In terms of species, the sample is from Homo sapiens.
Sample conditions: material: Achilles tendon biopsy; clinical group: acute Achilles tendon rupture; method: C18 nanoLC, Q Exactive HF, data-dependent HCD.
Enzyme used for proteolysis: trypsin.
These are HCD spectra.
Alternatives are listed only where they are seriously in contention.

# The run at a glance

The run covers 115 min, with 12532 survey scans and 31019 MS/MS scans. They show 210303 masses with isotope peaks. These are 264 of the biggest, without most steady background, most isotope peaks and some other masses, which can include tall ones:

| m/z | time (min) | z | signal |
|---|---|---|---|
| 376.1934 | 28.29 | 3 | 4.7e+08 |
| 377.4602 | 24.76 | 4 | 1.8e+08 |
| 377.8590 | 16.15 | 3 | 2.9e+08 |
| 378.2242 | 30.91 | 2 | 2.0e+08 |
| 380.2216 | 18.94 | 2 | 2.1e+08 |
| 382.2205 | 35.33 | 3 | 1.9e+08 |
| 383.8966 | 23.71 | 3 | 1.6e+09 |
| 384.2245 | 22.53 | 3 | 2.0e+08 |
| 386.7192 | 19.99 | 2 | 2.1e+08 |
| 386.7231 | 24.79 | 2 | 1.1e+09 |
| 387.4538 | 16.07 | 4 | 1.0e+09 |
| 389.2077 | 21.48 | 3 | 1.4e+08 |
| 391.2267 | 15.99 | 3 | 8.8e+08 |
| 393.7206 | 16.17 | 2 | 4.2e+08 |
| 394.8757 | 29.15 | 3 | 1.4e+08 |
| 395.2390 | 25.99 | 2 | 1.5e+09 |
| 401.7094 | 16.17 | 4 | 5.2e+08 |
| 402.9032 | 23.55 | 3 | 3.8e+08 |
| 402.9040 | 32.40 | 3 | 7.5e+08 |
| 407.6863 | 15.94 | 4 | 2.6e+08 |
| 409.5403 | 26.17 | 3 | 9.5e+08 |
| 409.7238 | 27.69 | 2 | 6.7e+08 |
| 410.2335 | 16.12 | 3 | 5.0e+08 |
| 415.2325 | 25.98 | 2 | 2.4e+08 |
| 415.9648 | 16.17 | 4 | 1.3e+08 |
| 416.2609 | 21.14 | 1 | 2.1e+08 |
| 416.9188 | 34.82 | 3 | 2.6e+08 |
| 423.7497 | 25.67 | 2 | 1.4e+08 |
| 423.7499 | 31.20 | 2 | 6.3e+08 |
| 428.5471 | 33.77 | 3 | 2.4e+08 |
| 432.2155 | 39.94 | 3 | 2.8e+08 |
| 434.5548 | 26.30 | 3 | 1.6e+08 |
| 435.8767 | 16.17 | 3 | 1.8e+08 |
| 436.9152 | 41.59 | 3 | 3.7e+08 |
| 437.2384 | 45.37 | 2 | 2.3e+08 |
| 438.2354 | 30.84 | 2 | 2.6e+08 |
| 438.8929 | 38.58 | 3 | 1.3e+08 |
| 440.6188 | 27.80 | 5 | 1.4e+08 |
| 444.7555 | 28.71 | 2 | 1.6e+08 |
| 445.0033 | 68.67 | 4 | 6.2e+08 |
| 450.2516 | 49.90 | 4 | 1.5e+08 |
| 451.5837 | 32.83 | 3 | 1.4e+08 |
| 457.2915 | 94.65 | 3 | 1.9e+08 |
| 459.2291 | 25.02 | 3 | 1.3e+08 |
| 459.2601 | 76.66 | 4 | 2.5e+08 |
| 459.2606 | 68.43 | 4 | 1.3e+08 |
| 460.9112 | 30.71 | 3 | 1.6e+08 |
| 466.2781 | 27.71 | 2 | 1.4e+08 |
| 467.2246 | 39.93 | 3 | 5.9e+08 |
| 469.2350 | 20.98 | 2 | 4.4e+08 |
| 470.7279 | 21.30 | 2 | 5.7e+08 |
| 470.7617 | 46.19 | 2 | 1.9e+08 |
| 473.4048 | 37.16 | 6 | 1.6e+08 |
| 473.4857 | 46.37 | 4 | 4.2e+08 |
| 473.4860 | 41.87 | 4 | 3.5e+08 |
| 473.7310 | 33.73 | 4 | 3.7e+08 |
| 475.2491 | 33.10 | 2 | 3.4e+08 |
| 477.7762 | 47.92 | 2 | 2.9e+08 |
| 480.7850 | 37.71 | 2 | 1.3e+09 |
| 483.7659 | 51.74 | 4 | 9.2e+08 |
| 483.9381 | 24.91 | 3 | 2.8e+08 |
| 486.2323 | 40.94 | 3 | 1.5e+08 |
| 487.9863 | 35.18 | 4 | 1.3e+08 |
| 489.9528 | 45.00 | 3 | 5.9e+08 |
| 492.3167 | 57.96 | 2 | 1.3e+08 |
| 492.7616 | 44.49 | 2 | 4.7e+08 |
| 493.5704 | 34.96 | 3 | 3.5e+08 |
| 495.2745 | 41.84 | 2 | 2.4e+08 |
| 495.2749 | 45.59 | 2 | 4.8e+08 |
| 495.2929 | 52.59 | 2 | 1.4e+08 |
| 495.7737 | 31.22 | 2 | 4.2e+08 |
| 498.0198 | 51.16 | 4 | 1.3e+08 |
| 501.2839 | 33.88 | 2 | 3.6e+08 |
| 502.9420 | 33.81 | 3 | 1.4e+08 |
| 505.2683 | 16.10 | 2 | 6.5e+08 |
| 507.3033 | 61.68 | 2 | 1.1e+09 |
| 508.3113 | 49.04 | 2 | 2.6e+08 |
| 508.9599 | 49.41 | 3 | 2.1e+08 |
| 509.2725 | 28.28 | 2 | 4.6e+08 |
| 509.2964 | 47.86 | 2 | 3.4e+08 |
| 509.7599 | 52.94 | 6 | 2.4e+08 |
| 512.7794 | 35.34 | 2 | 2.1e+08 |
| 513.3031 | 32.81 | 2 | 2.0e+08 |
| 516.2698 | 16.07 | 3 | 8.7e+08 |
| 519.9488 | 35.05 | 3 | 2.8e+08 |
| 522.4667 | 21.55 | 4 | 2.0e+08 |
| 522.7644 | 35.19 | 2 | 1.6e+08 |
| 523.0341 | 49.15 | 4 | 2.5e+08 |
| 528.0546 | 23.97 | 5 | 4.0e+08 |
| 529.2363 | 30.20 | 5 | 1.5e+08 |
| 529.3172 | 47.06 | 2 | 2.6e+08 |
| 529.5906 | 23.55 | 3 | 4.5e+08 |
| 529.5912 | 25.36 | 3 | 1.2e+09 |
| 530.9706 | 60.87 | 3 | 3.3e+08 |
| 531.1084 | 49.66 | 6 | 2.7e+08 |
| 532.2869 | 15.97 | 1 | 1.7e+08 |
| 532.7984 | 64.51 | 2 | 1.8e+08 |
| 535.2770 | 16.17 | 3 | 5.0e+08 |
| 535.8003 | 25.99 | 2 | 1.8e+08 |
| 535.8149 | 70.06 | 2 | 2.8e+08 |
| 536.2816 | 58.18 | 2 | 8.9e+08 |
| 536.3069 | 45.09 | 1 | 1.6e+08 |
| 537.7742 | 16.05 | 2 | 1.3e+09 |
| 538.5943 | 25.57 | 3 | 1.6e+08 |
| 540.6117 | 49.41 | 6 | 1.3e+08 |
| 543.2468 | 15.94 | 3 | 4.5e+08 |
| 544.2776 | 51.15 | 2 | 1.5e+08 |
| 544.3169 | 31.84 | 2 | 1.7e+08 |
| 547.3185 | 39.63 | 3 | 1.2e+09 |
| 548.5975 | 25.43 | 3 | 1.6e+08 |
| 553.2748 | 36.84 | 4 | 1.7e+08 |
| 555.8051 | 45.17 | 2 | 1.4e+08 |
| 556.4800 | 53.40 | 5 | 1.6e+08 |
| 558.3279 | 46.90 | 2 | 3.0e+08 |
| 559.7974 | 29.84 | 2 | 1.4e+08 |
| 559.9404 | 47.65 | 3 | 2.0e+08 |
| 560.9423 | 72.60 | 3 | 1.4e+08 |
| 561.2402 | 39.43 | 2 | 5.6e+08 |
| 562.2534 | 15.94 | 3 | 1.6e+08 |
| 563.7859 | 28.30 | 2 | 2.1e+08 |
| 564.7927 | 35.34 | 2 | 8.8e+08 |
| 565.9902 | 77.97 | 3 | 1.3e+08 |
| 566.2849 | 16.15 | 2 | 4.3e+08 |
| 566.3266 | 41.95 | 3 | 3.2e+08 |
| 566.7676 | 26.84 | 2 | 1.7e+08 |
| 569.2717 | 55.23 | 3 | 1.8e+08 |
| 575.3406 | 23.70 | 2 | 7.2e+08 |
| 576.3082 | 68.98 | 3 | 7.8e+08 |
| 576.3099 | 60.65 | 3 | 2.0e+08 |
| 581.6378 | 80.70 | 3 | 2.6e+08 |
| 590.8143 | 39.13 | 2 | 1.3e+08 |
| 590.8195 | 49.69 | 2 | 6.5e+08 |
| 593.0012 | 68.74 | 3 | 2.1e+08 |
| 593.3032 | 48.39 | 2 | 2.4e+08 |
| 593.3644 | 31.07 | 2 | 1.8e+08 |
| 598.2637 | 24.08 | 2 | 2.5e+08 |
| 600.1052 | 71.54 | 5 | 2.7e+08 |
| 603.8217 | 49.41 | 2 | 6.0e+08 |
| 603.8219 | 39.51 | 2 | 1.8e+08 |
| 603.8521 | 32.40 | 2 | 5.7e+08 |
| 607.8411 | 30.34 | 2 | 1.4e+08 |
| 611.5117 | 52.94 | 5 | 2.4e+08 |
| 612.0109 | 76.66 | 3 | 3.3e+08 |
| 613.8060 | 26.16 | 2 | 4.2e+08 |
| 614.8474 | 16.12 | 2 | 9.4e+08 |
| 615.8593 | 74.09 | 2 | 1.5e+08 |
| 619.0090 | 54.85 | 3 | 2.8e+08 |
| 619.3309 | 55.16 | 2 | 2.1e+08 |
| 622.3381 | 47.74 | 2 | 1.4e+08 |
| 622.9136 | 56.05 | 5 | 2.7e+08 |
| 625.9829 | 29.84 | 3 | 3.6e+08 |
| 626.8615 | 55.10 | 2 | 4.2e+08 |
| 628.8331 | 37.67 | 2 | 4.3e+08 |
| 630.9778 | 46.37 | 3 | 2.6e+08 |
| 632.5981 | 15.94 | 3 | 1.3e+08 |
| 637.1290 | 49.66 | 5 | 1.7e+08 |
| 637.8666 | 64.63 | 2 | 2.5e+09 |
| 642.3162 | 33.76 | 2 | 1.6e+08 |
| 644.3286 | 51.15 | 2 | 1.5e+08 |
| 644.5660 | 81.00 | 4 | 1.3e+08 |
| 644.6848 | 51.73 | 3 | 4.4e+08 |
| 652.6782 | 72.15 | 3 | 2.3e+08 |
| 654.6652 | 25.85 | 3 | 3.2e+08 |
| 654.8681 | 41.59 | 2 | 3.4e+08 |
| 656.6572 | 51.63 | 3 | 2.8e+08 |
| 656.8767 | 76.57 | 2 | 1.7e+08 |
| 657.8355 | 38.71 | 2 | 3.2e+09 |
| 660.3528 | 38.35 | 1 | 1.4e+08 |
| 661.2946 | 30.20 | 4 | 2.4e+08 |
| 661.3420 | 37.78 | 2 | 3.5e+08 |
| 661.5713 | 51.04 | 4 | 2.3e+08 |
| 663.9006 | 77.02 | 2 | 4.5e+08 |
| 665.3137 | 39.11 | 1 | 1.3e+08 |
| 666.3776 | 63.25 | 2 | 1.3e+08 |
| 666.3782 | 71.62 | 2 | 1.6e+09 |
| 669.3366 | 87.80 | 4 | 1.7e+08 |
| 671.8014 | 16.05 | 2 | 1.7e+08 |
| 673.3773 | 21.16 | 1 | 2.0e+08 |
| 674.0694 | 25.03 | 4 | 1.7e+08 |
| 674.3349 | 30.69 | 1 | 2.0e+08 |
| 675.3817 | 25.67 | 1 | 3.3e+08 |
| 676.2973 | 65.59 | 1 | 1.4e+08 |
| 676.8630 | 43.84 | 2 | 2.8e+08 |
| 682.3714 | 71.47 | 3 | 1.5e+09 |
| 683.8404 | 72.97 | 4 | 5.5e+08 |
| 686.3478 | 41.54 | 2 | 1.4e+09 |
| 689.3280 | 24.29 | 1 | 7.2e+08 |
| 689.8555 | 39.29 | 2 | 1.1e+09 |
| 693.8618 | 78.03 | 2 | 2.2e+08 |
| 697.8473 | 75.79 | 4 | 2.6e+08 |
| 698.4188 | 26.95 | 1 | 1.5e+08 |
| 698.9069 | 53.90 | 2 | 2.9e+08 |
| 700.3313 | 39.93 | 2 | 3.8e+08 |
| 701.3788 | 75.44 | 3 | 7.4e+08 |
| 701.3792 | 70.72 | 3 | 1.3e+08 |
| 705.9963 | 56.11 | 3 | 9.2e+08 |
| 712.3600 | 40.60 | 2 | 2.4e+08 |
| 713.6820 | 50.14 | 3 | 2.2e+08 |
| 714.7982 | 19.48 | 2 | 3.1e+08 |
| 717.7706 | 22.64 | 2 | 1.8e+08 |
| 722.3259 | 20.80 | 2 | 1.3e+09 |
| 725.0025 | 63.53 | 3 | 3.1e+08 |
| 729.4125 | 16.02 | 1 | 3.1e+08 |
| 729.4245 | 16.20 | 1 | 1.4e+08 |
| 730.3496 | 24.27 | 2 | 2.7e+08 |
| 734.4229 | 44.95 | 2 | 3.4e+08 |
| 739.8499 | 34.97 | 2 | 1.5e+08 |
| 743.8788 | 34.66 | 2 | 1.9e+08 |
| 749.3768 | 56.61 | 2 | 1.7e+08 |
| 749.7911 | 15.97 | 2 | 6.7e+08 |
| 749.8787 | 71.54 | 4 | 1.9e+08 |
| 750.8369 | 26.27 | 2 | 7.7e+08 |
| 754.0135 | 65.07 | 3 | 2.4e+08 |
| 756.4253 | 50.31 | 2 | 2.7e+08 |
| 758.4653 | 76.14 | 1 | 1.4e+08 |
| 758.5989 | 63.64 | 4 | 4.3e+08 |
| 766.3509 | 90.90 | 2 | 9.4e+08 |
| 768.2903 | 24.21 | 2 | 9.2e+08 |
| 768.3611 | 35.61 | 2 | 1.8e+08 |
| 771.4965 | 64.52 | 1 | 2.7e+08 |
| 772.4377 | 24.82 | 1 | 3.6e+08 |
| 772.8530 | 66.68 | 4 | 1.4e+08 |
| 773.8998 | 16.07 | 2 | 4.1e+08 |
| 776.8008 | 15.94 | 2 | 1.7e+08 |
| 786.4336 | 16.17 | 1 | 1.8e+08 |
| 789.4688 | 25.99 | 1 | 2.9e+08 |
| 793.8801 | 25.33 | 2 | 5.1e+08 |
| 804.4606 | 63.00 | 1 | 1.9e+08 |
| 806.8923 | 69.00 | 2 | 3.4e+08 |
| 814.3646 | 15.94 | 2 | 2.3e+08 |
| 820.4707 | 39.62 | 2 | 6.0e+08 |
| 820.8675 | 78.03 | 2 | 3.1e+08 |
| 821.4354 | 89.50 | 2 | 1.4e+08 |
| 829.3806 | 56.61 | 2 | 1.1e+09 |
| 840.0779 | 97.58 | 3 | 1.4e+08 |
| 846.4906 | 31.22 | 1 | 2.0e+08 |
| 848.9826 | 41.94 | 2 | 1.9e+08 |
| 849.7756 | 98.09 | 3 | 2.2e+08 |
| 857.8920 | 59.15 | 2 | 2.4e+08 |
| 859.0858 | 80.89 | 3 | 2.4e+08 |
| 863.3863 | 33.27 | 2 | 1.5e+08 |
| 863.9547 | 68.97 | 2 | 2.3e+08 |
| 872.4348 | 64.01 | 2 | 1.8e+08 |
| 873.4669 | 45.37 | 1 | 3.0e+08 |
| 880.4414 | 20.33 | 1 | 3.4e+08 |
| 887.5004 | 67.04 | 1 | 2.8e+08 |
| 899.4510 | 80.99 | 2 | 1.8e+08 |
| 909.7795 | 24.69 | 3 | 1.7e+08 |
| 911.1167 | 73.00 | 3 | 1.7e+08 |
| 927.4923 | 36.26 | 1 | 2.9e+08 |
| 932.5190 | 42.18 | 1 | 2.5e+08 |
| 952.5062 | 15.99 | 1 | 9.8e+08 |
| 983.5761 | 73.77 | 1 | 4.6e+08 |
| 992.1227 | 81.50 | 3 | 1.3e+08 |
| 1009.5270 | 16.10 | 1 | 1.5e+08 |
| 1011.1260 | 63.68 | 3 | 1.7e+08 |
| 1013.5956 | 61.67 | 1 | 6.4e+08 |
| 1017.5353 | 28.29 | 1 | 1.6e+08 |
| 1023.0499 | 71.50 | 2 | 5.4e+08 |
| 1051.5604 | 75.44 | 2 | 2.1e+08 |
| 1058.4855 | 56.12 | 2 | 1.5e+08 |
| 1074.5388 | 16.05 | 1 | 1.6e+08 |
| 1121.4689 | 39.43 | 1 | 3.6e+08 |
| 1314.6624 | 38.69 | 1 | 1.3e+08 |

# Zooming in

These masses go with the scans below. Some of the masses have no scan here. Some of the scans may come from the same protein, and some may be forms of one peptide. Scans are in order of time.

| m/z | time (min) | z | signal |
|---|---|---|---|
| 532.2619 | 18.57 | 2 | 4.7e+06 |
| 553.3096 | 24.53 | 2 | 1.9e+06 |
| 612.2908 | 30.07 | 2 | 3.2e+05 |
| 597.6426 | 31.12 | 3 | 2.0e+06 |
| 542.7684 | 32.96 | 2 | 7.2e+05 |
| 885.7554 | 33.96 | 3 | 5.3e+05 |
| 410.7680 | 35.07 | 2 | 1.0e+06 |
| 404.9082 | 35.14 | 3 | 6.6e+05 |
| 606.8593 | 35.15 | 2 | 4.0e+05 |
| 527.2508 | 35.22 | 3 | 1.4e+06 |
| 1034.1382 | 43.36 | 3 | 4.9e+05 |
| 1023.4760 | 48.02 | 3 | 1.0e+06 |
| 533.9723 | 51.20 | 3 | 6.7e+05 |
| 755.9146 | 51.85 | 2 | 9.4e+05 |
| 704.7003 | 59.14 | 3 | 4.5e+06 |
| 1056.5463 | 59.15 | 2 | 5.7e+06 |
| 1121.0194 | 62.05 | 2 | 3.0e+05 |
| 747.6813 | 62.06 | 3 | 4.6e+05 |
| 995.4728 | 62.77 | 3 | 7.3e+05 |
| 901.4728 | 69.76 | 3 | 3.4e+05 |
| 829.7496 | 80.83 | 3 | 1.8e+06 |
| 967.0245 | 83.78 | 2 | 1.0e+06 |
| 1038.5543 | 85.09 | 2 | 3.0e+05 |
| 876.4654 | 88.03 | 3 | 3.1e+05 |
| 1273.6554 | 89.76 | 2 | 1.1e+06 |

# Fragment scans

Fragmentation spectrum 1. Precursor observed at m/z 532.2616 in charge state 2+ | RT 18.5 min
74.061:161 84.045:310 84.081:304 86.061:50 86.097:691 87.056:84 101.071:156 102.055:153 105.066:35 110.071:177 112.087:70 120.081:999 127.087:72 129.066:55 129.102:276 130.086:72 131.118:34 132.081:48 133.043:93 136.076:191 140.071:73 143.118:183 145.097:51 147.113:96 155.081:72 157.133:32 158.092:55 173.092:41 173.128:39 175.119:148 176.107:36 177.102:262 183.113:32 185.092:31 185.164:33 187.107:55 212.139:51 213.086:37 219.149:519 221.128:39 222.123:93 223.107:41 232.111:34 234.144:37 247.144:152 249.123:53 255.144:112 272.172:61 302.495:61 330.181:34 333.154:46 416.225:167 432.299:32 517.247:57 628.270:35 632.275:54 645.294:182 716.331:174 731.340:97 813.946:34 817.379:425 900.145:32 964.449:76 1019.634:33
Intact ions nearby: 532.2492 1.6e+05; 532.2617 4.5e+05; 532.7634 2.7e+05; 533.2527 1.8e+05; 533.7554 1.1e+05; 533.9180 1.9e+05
First choice: VFTANDSGPR (0.99)
From: Transthyretin (TTR, P02766)
Explained peaks:
mz,ion
120.081,imm(F)
219.149,a2
817.379,y8
645.294,y6
716.331,y7
416.225,y4
74.061,imm(T)
247.144,b2
175.119,y1
255.144,y2-NH3
87.056,imm(N)
964.449,y9
112.087,imm(R-NH3)
272.172,y2
158.092,y1-NH3
628.270,y6-NH3
330.181,b3-H2O

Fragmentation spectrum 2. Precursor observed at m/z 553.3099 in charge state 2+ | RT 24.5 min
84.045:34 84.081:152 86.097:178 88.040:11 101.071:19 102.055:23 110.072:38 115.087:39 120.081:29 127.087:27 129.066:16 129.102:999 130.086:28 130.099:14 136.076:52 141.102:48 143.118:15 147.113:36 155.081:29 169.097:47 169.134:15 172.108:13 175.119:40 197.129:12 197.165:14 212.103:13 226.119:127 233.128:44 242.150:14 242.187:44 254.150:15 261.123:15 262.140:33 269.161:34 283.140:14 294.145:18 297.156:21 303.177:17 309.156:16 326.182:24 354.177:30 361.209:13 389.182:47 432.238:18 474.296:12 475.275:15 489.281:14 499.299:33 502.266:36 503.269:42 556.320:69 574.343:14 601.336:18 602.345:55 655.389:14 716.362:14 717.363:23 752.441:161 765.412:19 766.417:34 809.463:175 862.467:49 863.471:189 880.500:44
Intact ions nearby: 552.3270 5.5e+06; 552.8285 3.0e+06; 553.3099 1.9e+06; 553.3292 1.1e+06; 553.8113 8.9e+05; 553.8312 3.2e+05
First choice: AGPAGPVGPVGAR (0.99)
From: Collagen alpha-1(I) chain (COL1A1, P02452)
Explained peaks:
mz,ion
863.471,y10-NH3
809.463,y9
752.441,y8
226.119,b3
556.320,y6
880.500,y10
175.119,y1
269.161,a4
499.299,y5
354.177,b5
326.182,a5
297.156,b4
101.071,a2
432.238,y10-NH3²⁺
303.177,y3
129.066,b2
254.150,internal-GPV
283.140,internal-GPAG
655.389,y7
489.281,y11²⁺

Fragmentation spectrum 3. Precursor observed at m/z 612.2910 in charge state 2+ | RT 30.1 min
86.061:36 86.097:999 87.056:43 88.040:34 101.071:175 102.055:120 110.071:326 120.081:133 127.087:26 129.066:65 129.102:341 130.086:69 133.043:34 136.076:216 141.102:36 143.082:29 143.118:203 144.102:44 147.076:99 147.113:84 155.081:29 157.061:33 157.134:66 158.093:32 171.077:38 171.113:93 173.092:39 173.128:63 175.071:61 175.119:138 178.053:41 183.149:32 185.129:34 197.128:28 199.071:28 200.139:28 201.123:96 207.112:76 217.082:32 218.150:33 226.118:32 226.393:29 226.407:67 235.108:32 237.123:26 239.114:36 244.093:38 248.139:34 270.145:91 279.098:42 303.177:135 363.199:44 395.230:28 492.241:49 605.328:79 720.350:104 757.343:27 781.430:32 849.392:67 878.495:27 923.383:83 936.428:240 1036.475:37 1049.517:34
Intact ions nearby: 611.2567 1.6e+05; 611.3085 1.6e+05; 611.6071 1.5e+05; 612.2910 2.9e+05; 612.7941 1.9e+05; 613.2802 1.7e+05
First choice: SSLSEDLESTR (0.99)
From: Multimerin-1 (MMRN1, Q13201)
Explained peaks:
mz,ion
86.097,imm(L/I)
936.428,y8
175.119,y1
102.055,imm(E)
720.350,y6
147.076,a2
270.145,b3-H2O
605.328,y5
849.392,y7
175.071,b2
492.241,y4
363.199,y3
1049.517,y9
88.040,imm(D)
157.061,b2-H2O
158.093,y1-NH3

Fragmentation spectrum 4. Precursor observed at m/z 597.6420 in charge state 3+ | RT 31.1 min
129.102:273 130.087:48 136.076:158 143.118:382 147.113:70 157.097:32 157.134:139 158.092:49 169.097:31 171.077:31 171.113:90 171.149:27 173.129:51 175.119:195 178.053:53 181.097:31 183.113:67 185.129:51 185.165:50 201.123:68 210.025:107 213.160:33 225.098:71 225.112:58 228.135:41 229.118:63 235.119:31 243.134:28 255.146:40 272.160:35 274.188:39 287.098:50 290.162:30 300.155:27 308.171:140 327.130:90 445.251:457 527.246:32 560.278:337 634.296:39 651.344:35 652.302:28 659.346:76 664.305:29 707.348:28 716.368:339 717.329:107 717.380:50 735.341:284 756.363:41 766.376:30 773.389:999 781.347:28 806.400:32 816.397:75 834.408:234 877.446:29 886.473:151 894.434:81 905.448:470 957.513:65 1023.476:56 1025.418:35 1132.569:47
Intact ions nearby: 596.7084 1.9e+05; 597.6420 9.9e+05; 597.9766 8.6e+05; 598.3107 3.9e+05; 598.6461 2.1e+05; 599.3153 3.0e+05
First choice: AVHPGGDTVAIGGVDGNVR (0.99)
From: WD repeat-containing protein 1 (WDR1, O75083)
Explained peaks:
mz,ion
773.389,y8
905.448,b10
445.251,y4
143.118,a2
716.368,y7
560.278,y5
735.341,b8
129.102,internal-GV-CO
834.408,b9
175.119,y1
886.473,y9
308.171,b3
157.134,internal-AI-CO
717.329,b8-H2O
171.113,b2
327.130,internal-PGGD
659.346,y6
816.397,b9-H2O
201.123,internal-TV
183.113,internal-TV-H2O
957.513,y10
173.129,internal-TV-CO
185.129,internal-AI
287.098,internal-DGN
158.092,y1-NH3
1132.569,b13
228.135,internal-IGG
756.363,y8-NH3
274.188,y2
634.296,b7
272.160,internal-TVA
157.097,internal-GV
527.246,internal-PGGDTV
235.119,internal-HP
290.162,b3-H2O
877.446,a10
707.348,a8

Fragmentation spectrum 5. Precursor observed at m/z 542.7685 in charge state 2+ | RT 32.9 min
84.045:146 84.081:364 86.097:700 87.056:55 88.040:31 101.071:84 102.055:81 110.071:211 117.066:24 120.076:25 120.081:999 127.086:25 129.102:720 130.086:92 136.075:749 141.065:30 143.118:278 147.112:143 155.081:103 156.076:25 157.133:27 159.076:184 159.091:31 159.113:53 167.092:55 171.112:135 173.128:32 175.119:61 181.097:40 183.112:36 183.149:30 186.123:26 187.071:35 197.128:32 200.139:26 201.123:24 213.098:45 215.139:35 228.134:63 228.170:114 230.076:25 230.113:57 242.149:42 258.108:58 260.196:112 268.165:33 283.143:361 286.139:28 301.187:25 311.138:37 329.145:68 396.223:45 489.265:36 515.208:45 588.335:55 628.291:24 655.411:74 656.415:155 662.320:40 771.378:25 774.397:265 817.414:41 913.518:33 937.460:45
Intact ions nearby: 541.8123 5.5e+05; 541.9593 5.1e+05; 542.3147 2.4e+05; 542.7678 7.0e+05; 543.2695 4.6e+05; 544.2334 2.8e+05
First choice: FYGEVNDIK (0.85)
From: Coagulation factor XIII A chain (F13A1, P00488)
Explained peaks:
mz,ion
120.081,imm(F)
136.075,imm(Y)
129.102,y1-H2O
86.097,imm(L/I)
84.081,imm(K-NH3)
283.143,a2
774.397,y7
159.076,internal-GE-CO
84.045,imm(E-H2O)
147.112,y1
260.196,y2
130.086,y1-NH3
102.055,imm(E)
329.145,internal-VND
87.056,imm(N)
588.335,y5
937.460,y8
311.138,b2
489.265,y4
187.071,internal-GE
88.040,imm(D)
286.139,internal-GEV
230.076,internal-ND

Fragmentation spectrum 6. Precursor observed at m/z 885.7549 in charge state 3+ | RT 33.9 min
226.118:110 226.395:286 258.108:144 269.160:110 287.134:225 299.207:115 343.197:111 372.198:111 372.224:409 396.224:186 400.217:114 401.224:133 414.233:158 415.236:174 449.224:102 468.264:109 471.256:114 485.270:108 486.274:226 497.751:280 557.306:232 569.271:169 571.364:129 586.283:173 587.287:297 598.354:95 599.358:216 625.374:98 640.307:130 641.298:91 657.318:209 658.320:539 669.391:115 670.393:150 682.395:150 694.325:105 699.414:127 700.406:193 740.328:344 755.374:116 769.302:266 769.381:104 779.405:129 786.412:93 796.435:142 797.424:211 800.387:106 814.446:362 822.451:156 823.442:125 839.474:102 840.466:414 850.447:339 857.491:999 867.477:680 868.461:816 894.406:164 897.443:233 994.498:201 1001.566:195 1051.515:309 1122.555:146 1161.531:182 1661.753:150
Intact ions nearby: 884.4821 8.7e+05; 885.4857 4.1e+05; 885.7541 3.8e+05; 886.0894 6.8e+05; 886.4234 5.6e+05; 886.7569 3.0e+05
First choice: GAPGDRGEPGPP(ox)GPAGFAGPPGADGQPGAK (0.35)
From: Collagen alpha-1(I) chain (COL1A1, P02452), if the peptide is right
Explained peaks:
mz,ion
372.224,y4
740.328,b8
1051.515,y12
497.751,y11²⁺
897.443,y10
557.306,y6
994.498,y11
1161.531,b13
894.406,b10
1661.753,b19
1122.555,y13
226.118,b3
800.387,y9
449.224,y10²⁺

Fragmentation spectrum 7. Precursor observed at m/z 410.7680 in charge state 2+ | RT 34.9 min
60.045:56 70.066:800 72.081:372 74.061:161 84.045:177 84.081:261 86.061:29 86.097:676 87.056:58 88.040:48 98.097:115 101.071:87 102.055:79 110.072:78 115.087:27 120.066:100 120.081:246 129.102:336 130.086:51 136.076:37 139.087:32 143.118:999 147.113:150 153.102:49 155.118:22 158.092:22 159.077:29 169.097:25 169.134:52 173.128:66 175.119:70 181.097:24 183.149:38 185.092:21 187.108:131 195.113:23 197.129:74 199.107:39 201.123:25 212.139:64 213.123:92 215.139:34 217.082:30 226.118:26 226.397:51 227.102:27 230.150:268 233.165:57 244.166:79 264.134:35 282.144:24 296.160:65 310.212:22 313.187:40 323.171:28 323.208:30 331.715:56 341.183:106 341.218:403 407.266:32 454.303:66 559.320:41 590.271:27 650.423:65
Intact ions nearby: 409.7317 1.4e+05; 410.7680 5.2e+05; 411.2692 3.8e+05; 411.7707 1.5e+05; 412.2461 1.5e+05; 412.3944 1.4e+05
First choice: AVPVIPPK (0.99)
From: Rho GTPase-activating protein 31 (ARHGAP31, Q2M1Z3)
Explained peaks:
mz,ion
143.118,a2
70.066,imm(P)
86.097,imm(L/I)
341.218,y3
72.081,imm(V)
129.102,y1-H2O
84.081,imm(K-NH3)
147.113,y1
244.166,y2
197.129,internal-VP
454.303,y4
650.423,y6
169.134,internal-VP-CO
130.086,y1-NH3
153.102,b2-H2O
407.266,internal-PVIP
323.208,y3-H2O
195.113,internal-PP
310.212,internal-PVI

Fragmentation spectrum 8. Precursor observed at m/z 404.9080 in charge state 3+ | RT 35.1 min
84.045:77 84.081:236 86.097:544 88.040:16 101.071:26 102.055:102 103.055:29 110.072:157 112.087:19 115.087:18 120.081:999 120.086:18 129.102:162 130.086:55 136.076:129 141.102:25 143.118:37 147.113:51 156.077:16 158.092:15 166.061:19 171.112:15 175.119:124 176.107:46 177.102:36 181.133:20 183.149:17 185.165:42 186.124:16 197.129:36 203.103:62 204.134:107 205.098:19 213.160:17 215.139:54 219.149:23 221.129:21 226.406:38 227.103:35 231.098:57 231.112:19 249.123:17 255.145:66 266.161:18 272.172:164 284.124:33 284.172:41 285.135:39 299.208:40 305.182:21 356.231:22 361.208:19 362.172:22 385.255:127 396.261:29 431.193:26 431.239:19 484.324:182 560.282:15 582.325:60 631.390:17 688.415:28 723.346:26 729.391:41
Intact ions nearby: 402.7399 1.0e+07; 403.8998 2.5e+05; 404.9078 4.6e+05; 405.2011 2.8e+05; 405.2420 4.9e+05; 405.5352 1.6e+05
First choice: KAVPEGFVIPR (0.99)
From: Nicotinamide phosphoribosyltransferase (NAMPT, P43490)
Explained peaks:
mz,ion
120.081,imm(F)
86.097,imm(L/I)
84.081,imm(K-NH3)
484.324,y4
272.172,y2
385.255,y3
175.119,y1
102.055,imm(E)
84.045,imm(E-H2O)
255.145,y2-NH3
582.325,b6
185.165,internal-VI-CO
729.391,b7
299.208,b3
143.118,internal-AV-CO
197.129,internal-VP
177.102,internal-GF-CO
227.103,internal-PE
284.124,internal-PEG
396.261,b4
688.415,y6
431.193,internal-PEGF
141.102,b3-H2O²⁺
205.098,internal-GF
112.087,imm(R-NH3)
631.390,y5
213.160,internal-VI
171.112,internal-AV
158.092,y1-NH3

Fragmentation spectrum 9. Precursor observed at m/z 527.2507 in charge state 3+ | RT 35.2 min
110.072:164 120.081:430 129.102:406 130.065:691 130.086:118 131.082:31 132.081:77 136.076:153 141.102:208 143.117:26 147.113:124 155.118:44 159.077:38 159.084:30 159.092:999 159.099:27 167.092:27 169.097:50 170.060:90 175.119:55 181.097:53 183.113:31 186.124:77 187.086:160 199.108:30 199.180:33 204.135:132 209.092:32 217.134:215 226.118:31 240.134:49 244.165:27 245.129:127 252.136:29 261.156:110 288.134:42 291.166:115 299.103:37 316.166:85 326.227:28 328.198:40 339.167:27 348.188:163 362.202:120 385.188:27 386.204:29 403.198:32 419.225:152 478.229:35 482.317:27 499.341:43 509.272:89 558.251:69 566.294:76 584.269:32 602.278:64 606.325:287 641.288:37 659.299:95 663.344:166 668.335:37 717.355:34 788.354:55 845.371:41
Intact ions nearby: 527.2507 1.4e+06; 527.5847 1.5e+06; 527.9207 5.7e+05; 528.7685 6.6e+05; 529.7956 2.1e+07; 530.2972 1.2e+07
First choice: (cam)-KAADDTWEPFASGK (0.65) or K(cam)AADDTWEPFASGK (0.05)
The doubt is over which residue is modified.
From: Transthyretin (TTR, P02766), if the peptide is right
Explained peaks, taking the likeliest candidate:
mz,ion
159.092,imm(W)
120.081,b2-H2O²⁺
129.102,y1-H2O
606.325,y6
217.134,internal-PF-CO
204.135,y2
245.129,internal-PF
147.113,y1
362.202,y4
130.086,y1-NH3
291.166,y3
659.299,b6
509.272,y5
316.166,internal-PFA
186.124,b1
558.251,b5
240.134,b2-NH3
288.134,internal-TW
845.371,b7
328.198,b3
159.077,internal-AS
641.288,b6-H2O
717.355,y7-H2O
403.198,internal-PFAS
131.082,internal-AS-CO

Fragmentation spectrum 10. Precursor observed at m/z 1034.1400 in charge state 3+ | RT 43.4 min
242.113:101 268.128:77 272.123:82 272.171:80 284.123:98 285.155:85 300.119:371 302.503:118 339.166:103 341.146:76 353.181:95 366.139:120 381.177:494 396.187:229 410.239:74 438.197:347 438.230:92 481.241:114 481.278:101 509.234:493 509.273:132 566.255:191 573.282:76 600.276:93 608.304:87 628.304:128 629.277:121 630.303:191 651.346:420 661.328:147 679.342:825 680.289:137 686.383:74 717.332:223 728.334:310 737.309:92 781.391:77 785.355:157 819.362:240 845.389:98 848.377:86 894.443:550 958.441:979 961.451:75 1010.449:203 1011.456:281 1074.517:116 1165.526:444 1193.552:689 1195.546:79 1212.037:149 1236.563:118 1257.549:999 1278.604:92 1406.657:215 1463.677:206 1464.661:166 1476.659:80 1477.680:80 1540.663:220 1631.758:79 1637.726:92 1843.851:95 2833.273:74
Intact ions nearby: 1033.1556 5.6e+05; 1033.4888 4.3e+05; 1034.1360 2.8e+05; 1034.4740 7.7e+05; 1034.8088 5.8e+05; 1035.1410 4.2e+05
First choice: GLP(ox)GPP(ox)GAP(ox)GPQGFQGPPGEP(ox)GEP(ox)GASGP(ox)MGPR (0.60) or GLPGP(ox)P(ox)GAP(ox)GPQGFQGPPGEP(ox)GEP(ox)GASGPM(ox)GPR (0.10)
The doubt is over which residue is modified.
From: Collagen alpha-1(I) chain (COL1A1, P02452), if the peptide is right
Explained peaks, taking the likeliest candidate:
mz,ion
1257.549,y13
958.441,y10
679.342,b8
381.177,internal-P(ox)GPP(ox)
509.234,internal-P(ox)GPP(ox)GA
651.346,a8
300.119,internal-GEP(ox)
438.197,internal-P(ox)GPP(ox)G
819.362,y17²⁺
396.187,internal-P(ox)GPQ
717.332,y7
1540.663,y16
1406.657,b15
1463.677,b16
630.303,y6
661.328,b8-H2O
629.277,y13²⁺
1074.517,b12
339.166,internal-PP(ox)GA
242.113,internal-P(ox)GA
845.389,y9
284.123,internal-PGE
1843.851,b20
600.276,internal-P(ox)GPQGF
1637.726,y17
438.230,b5
1278.604,b14
608.304,b7
272.171,y2
268.128,internal-P(ox)GP
573.282,y5
410.239,a5

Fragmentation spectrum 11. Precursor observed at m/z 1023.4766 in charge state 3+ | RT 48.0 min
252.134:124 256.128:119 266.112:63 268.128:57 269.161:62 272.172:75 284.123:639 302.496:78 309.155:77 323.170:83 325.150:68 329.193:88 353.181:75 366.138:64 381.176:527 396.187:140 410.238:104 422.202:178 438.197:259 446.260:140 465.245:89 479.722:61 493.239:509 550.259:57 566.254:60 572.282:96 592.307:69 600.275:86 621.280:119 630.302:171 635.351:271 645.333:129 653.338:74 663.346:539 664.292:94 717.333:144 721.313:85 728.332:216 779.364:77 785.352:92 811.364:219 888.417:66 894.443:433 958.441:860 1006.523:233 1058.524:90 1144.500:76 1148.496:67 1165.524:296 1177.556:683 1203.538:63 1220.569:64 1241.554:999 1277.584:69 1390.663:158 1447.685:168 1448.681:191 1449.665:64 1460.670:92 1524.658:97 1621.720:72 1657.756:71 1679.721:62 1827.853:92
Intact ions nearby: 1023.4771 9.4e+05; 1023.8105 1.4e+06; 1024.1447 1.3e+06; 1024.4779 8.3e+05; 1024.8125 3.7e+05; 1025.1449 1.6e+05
First choice: GLP(ox)GPPGAP(ox)GPQGFQGPPGEPGEP(ox)GASGPM(ox)GPR (0.25) or GLP(ox)GPPGAP(ox)GPQGFQGPPGEPGEP(ox)GASGP(ox)MGPR (0.10)
The doubt is over which residue is modified.
From: Collagen alpha-1(I) chain (COL1A1, P02452), if the peptide is right
Explained peaks, taking the likeliest candidate:
mz,ion
1241.554,y13
958.441,y10
1177.556,y13-CH4SO
284.123,internal-PGE
663.346,b8
381.176,internal-PPGE
493.239,internal-P(ox)GPPGA
894.443,y10-CH4SO
635.351,a8
438.197,internal-PGEPG
811.364,y17²⁺
1448.681,b16 iso1
422.202,internal-P(ox)GPPG
630.302,y6
1447.685,b16
1390.663,b15
717.333,y7
396.187,internal-P(ox)GPQ
645.333,b8-H2O
252.134,internal-GPP
621.280,y13²⁺
1524.658,y16
1460.670,y16-CH4SO
1827.853,b20
1058.524,b12
329.193,y3
600.275,internal-P(ox)GPQGF
323.170,b4-H2O
779.364,y17-CH4SO²⁺
309.155,internal-GPPG
1144.500,y12
272.172,y2
653.338,y7-CH4SO
1621.720,y17
592.307,b7
1449.665,y31²⁺
266.112,internal-PGE-H2O
1203.538,y25²⁺
479.722,y10²⁺
268.128,internal-P(ox)GP

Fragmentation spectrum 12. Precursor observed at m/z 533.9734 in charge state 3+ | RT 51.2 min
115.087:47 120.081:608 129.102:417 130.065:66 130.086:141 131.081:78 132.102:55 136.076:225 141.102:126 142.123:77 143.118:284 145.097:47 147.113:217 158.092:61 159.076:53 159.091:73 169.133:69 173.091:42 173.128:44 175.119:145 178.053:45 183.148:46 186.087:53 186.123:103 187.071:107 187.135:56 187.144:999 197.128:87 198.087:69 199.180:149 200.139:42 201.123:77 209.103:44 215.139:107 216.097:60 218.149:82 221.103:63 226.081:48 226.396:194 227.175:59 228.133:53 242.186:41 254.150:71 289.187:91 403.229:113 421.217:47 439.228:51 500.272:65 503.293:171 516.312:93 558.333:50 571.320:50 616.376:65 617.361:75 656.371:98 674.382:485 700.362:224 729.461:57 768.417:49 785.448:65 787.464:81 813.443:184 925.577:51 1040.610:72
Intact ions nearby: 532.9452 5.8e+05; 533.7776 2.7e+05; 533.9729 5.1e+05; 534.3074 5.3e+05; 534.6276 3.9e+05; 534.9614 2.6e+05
First choice: (cam)-KQSLGELIGTLNAAK (0.60) or K(cam)QSLGELIGTLNAAK (0.25)
The doubt is over which residue is modified.
From: Triosephosphate isomerase (TPI1, P60174)
Explained peaks, taking the likeliest candidate:
mz,ion
674.382,y7
129.102,y1-H2O
700.362,b6
147.113,y1
813.443,b7
130.086,y1-NH3
403.229,y4
186.123,b1
656.371,b12²⁺
516.312,y5
289.187,y3
218.149,y2
787.464,y8
201.123,y2-NH3
617.361,y6
785.448,a7
571.320,b5
145.097,y3²⁺
200.139,y2-H2O

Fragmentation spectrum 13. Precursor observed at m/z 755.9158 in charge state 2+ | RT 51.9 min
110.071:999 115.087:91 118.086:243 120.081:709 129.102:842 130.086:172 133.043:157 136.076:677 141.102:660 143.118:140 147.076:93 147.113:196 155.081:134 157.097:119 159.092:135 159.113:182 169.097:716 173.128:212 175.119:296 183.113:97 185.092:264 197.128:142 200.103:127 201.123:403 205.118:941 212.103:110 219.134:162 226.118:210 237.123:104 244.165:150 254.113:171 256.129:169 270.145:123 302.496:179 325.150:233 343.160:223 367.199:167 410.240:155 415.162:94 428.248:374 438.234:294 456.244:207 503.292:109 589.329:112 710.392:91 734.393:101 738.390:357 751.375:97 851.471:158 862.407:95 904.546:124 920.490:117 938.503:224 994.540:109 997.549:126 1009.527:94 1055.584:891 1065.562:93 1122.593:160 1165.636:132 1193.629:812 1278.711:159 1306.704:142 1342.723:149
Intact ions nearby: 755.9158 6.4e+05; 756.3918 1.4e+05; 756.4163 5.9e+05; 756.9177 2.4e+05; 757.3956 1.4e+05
First choice: APSSLPLRGDAQISV (0.99)
From: Protein 4.2 (EPB42, P16452)
Explained peaks:
mz,ion
205.118,y2
1055.584,y10
1193.629,b12
169.097,b2
141.102,a2
428.248,y4-H2O
438.234,b5-H2O
118.086,y1
325.150,b4-H2O
343.160,b4
456.244,b5
256.129,b3
1278.711,a13
1342.723,y13
1306.704,b13
1165.636,a12
994.540,b10
1065.562,b11

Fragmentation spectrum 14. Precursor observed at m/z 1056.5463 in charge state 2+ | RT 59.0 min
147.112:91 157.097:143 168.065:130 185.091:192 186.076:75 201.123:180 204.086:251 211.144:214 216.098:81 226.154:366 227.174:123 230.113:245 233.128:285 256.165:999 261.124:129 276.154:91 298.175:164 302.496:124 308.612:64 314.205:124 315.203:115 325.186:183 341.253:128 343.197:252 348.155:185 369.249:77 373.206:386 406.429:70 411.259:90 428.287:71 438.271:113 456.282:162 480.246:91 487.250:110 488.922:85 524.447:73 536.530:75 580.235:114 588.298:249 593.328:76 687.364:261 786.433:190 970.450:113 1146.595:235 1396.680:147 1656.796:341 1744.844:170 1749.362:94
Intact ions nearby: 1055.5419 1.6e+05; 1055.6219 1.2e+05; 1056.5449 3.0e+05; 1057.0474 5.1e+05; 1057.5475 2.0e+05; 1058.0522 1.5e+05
First choice: AALLSPYSYSTTAVVTNPKE (0.99)
From: Transthyretin (TTR, P02766)
Explained peaks:
mz,ion
256.165,b3
373.206,y3
226.154,internal-PK
1656.796,y15
233.128,internal-PY-CO
687.364,y6
588.298,y5
1146.595,y11
185.091,internal-SP
786.433,y7
348.155,internal-SPY
201.123,internal-LS
298.175,internal-LSP
456.282,b5
1396.680,y13
157.097,internal-SP-CO
261.124,internal-PY
341.253,a4
314.205,internal-LLS
227.174,internal-LL
438.271,b5-H2O
487.250,y4
276.154,y2
411.259,internal-LLSP
216.098,internal-TN
369.249,b4
428.287,a5

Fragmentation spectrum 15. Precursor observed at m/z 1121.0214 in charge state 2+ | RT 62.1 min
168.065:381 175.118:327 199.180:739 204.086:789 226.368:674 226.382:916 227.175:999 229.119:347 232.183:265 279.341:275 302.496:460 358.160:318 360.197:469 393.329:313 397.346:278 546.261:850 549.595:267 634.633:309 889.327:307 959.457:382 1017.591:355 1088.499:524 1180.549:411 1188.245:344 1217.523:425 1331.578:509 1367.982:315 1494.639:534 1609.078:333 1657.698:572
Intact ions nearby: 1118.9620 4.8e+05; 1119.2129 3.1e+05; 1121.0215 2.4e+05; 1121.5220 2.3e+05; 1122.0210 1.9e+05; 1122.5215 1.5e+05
First choice: LLIDEYYNEEGLQN(deam)GEGQR (0.98)
From: Protein 4.2 (EPB42, P16452)
Explained peaks:
mz,ion
227.175,b2
546.261,y5
199.180,a2
1657.698,y14
1494.639,y13
1088.499,y10
1331.578,y12
360.197,y3
1217.523,y11
959.457,y9
229.119,internal-ID
175.118,y1
358.160,internal-IDE

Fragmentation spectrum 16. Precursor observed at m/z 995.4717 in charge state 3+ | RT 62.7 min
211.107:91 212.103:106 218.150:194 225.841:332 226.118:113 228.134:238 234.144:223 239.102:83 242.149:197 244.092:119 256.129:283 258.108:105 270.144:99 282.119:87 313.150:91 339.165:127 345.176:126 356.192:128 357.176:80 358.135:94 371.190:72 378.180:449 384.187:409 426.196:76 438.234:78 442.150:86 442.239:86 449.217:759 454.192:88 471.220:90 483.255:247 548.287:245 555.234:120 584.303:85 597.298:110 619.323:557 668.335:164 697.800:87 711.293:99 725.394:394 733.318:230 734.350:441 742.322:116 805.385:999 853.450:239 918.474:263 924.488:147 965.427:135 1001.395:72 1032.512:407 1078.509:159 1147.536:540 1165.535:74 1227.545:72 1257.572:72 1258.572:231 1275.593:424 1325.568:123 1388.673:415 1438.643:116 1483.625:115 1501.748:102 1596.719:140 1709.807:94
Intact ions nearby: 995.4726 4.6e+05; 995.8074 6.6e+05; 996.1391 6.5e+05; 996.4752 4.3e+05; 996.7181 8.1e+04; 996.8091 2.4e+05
First choice: (cam)-TPGAVNAC(cam)HLSC(cam)SALLQDNIADAVAC(cam)AK (0.65)
From: Lysozyme C (LYZ, P61626), if the peptide is right
Explained peaks:
mz,ion
805.385,y8
449.217,y4
619.323,y6
1147.536,y11
378.180,y3
734.350,y7
1275.593,y12
1388.673,y13
384.187,b4
1032.512,y10
256.129,b2
918.474,y9
483.255,b5
548.287,y5
228.134,a2
1258.572,y12-NH3
733.318,b14-H2O²⁺
242.149,internal-LQ
218.150,y2
668.335,b7
1078.509,b10
1596.719,b15
965.427,b9
356.192,a4
1325.568,b12
244.092,internal-QD
742.322,b14²⁺
226.118,internal-PGA
597.298,b6
258.108,internal-ADA
358.135,internal-QDN
1709.807,b16
313.150,b3
471.220,internal-LQDN
697.800,b13-H2O²⁺
357.176,internal-LQD
1165.535,b11
371.190,internal-IADA

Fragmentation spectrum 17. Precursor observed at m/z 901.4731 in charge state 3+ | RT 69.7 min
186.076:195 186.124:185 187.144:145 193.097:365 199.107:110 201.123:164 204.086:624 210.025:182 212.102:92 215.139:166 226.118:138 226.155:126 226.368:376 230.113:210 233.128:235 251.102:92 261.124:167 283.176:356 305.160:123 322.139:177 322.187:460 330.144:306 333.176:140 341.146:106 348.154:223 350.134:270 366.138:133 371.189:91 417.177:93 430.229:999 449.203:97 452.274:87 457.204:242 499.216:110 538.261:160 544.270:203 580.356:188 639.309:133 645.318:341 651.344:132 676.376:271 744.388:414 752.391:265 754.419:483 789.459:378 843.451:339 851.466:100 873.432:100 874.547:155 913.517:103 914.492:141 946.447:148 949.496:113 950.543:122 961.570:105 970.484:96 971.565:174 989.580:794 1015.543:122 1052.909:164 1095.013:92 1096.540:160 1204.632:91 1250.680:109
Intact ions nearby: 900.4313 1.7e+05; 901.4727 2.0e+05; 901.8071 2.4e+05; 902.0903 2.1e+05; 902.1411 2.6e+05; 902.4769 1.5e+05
First choice: RYTIAALLSPYSYSTTAVVTNPK(cam)E (0.30) or RYTIAALLSPYSYSTTAVVTNPKE(cam) (0.05)
The doubt is over which residue is modified.
From: Transthyretin (TTR, P02766), if the peptide is right
Explained peaks, taking the likeliest candidate:
mz,ion
430.229,y3
989.580,b9
744.388,y6
789.459,b7
645.318,y5
843.451,y7
330.144,internal-SPY-H2O
676.376,b6
348.154,internal-SPY
544.270,y4
971.565,b9-H2O
914.492,y8
333.176,y2
1015.543,y9

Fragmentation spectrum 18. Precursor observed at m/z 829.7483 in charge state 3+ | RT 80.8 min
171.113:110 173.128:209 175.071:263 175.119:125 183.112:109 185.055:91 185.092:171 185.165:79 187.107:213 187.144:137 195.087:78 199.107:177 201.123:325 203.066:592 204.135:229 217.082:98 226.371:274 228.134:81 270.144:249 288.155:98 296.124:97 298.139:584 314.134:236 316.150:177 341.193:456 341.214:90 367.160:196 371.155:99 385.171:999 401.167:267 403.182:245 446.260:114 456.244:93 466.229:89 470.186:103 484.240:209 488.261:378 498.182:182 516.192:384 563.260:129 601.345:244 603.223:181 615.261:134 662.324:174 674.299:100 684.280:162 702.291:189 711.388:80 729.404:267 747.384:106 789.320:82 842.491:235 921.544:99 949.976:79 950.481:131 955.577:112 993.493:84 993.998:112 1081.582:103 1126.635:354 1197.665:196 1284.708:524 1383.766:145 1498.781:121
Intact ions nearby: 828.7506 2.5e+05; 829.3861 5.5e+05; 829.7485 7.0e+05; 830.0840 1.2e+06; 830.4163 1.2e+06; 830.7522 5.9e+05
First choice: DSLSVSPTDSDVSAGNILQLFHGK (0.99)
From: Heparin cofactor 2 (SERPIND1, P05546)
Explained peaks:
mz,ion
385.171,b4-H2O
203.066,b2
298.139,b3-H2O
1284.708,y12
341.193,y3
516.192,internal-PTDSD
488.261,y4
1126.635,y10
201.123,internal-SL
401.167,internal-SPTD
729.404,y6
175.071,a2
403.182,b4
601.345,y5
314.134,internal-PTD
842.491,y7
204.135,y2
187.107,y2-NH3
484.240,b5-H2O
173.128,internal-SL-CO
1197.665,y11
199.107,internal-PT
316.150,b3
185.092,internal-SP
1383.766,y13
615.261,internal-PTDSDV
950.481,y18²⁺ iso1
1498.781,y14
955.577,y8
993.998,y19²⁺ iso1
171.113,internal-PT-CO
183.112,internal-SL-H2O
288.155,a3
217.082,internal-TD
296.124,internal-PTD-H2O
185.055,b2-H2O
993.493,y19²⁺
228.134,internal-NI
949.976,y18²⁺
195.087,internal-HG

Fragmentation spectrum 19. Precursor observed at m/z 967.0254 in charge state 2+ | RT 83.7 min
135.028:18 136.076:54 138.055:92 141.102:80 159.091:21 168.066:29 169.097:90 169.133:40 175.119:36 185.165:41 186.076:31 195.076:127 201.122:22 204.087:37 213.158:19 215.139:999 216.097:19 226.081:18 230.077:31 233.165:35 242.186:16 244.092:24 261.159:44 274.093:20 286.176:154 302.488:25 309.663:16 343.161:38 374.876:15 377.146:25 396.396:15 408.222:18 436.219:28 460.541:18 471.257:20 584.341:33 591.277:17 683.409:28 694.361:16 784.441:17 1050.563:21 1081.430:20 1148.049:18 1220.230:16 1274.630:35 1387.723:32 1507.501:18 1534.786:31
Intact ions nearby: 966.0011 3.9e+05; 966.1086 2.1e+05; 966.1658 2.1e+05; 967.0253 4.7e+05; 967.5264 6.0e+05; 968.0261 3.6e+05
First choice: VLKDQVNTFDNIFIAPV (0.99)
From: Heparin cofactor 2 (SERPIND1, P05546)
Explained peaks:
mz,ion
215.139,y2
286.176,y3
169.097,internal-AP
141.102,internal-AP-CO
261.159,internal-IF
185.165,a2
343.161,internal-DQV
1274.630,b11
233.165,internal-IF-CO
584.341,b5
1387.723,b12
1534.786,b13
230.077,internal-DN
683.409,b6
377.146,internal-FDN
244.092,internal-DQ
471.257,internal-KDQV
213.158,b2
216.097,internal-NT
694.361,b12²⁺
242.186,internal-LK

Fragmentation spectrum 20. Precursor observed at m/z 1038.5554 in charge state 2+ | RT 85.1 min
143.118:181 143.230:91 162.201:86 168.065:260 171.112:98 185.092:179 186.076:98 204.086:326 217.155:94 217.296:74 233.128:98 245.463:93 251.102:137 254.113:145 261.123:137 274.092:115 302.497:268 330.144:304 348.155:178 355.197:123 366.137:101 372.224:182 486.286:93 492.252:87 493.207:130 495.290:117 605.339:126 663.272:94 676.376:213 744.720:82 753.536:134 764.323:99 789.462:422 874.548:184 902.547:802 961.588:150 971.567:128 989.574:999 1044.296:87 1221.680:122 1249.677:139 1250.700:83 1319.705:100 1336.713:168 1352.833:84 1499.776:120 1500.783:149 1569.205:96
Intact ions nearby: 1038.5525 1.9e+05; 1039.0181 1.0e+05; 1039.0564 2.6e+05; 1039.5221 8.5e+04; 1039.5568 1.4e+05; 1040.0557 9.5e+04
First choice: RYTIAALLSPYSYSTTAVV (0.99)
From: Transthyretin (TTR, P02766)
Explained peaks:
mz,ion
989.574,b9
902.547,b8
789.462,b7
330.144,internal-SPY-H2O
676.376,b6
874.548,a8
143.118,internal-AV-CO
185.092,internal-SP
348.155,internal-SPY
1336.713,b12
1500.783,b13 iso1
1249.677,b11
261.123,internal-PY
251.102,internal-YS
971.567,b9-H2O
605.339,b5
1499.776,b13
495.290,b9²⁺
1319.705,b12-NH3
171.112,internal-AV
233.128,internal-PY-CO
217.155,y2
486.286,b9-H2O²⁺

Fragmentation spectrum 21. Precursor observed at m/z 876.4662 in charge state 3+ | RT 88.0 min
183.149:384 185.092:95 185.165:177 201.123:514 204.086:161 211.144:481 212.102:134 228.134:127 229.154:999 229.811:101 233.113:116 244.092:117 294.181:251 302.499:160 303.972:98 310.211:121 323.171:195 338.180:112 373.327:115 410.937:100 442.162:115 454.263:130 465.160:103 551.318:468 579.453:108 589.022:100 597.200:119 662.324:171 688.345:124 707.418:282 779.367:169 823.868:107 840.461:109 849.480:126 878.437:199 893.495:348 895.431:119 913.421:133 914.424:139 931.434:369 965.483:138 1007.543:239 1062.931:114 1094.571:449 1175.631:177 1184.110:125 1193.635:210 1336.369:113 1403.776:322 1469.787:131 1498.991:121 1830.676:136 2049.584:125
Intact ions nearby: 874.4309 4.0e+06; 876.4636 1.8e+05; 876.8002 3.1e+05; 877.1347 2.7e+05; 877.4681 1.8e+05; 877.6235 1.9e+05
First choice: SLLSSAENEPPVPLVSNWRPPQPI (0.99)
From: Carbonic anhydrase 3 (CA3, P07451)
Explained peaks:
mz,ion
229.154,y2
201.123,b2
211.144,y2-H2O
551.318,y5
1094.571,y9
931.434,b9
893.495,y7
1403.776,y12
707.418,y6
294.181,internal-PPV
1007.543,y8
1193.635,y10
323.171,internal-PPQ
1175.631,y10-H2O
914.424,b9-H2O iso1
913.421,b9-H2O
454.263,y4
688.345,b7
310.211,internal-VPL
244.092,internal-EN
840.461,y15-NH3²⁺

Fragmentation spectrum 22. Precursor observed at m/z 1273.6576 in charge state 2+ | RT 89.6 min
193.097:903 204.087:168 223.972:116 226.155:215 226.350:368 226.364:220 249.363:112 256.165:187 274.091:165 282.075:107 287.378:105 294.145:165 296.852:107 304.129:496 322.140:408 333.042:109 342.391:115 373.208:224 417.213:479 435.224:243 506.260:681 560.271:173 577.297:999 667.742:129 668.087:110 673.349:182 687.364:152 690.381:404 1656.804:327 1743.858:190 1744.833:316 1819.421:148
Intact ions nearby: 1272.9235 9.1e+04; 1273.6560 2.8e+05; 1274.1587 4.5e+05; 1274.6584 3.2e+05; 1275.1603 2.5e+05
First choice: (cam)-YTIAALLSPYSYSTTAVVTNPKE (0.40)
From: Transthyretin (TTR, P02766), if the peptide is right
Explained peaks:
mz,ion
577.297,b5
193.097,a1
506.260,b4
304.129,b2-H2O
417.213,b3-H2O
322.140,b2
690.381,b6
1656.804,y15
435.224,b3
373.208,y3
226.155,internal-PK
256.165,internal-IAA
294.145,a2
687.364,y6

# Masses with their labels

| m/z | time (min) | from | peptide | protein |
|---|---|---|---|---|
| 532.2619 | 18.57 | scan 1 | VFTANDSGPR | TTR |
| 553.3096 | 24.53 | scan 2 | AGPAGPVGPVGAR | COL1A1 |
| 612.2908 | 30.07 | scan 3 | SSLSEDLESTR | MMRN1 |
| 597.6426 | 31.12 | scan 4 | AVHPGGDTVAIGGVDGNVR | WDR1 |
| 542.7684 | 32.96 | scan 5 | FYGEVNDIK | F13A1 |
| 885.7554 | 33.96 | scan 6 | GAPGDRGEPGPP(ox)GPAGFAGPPGADGQPGAK (only a guess) | COL1A1, if the peptide is right |
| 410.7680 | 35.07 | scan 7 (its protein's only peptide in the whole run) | AVPVIPPK | ARHGAP31 (rests on one peptide) |
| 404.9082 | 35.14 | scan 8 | KAVPEGFVIPR | NAMPT |
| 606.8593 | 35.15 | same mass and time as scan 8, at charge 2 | KAVPEGFVIPR | NAMPT |
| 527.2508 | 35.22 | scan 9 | (cam)-KAADDTWEPFASGK (uncertain) | TTR, if the peptide is right |
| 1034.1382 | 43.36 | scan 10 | GLP(ox)GPP(ox)GAP(ox)GPQGFQGPPGEP(ox)GEP(ox)GASGP(ox)MGPR (uncertain) | COL1A1, if the peptide is right |
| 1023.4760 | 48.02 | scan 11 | GLP(ox)GPPGAP(ox)GPQGFQGPPGEPGEP(ox)GASGPM(ox)GPR (only a guess) | COL1A1, if the peptide is right |
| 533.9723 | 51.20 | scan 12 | (cam)-KQSLGELIGTLNAAK (site uncertain) | TPI1 |
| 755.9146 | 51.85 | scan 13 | APSSLPLRGDAQISV | EPB42 |
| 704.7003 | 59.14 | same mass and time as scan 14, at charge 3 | AALLSPYSYSTTAVVTNPKE | TTR |
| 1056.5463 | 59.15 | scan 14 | AALLSPYSYSTTAVVTNPKE | TTR |
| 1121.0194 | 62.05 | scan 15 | LLIDEYYNEEGLQN(deam)GEGQR | EPB42 |
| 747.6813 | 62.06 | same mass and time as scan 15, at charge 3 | LLIDEYYNEEGLQN(deam)GEGQR | EPB42 |
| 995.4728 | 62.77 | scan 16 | (cam)-TPGAVNAC(cam)HLSC(cam)SALLQDNIADAVAC(cam)AK (uncertain) | LYZ, if the peptide is right |
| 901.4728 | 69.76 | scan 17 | RYTIAALLSPYSYSTTAVVTNPK(cam)E (only a guess) | TTR, if the peptide is right |
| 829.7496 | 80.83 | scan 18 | DSLSVSPTDSDVSAGNILQLFHGK | SERPIND1 |
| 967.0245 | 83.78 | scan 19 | VLKDQVNTFDNIFIAPV | SERPIND1 |
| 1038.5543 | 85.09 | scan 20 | RYTIAALLSPYSYSTTAVV | TTR |
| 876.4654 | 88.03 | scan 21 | SLLSSAENEPPVPLVSNWRPPQPI | CA3 |
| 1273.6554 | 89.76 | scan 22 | (cam)-YTIAALLSPYSYSTTAVVTNPKE (only a guess) | TTR, if the peptide is right |

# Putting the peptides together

- Scans 1, 14 and 20: 3 peptides of Transthyretin (TTR, P02766). These scans cover residues 114-147 of its 147 residues. Scans 9, 17 and 22 may belong here too.
- Scans 13 and 15: 2 peptides of Protein 4.2 (EPB42, P16452). These scans cover residues 302-320 and 481-495 of its 691 residues.
- Scans 18 and 19: 2 peptides of Heparin cofactor 2 (SERPIND1, P05546). These scans cover residues 97-120 and 140-156 of its 499 residues.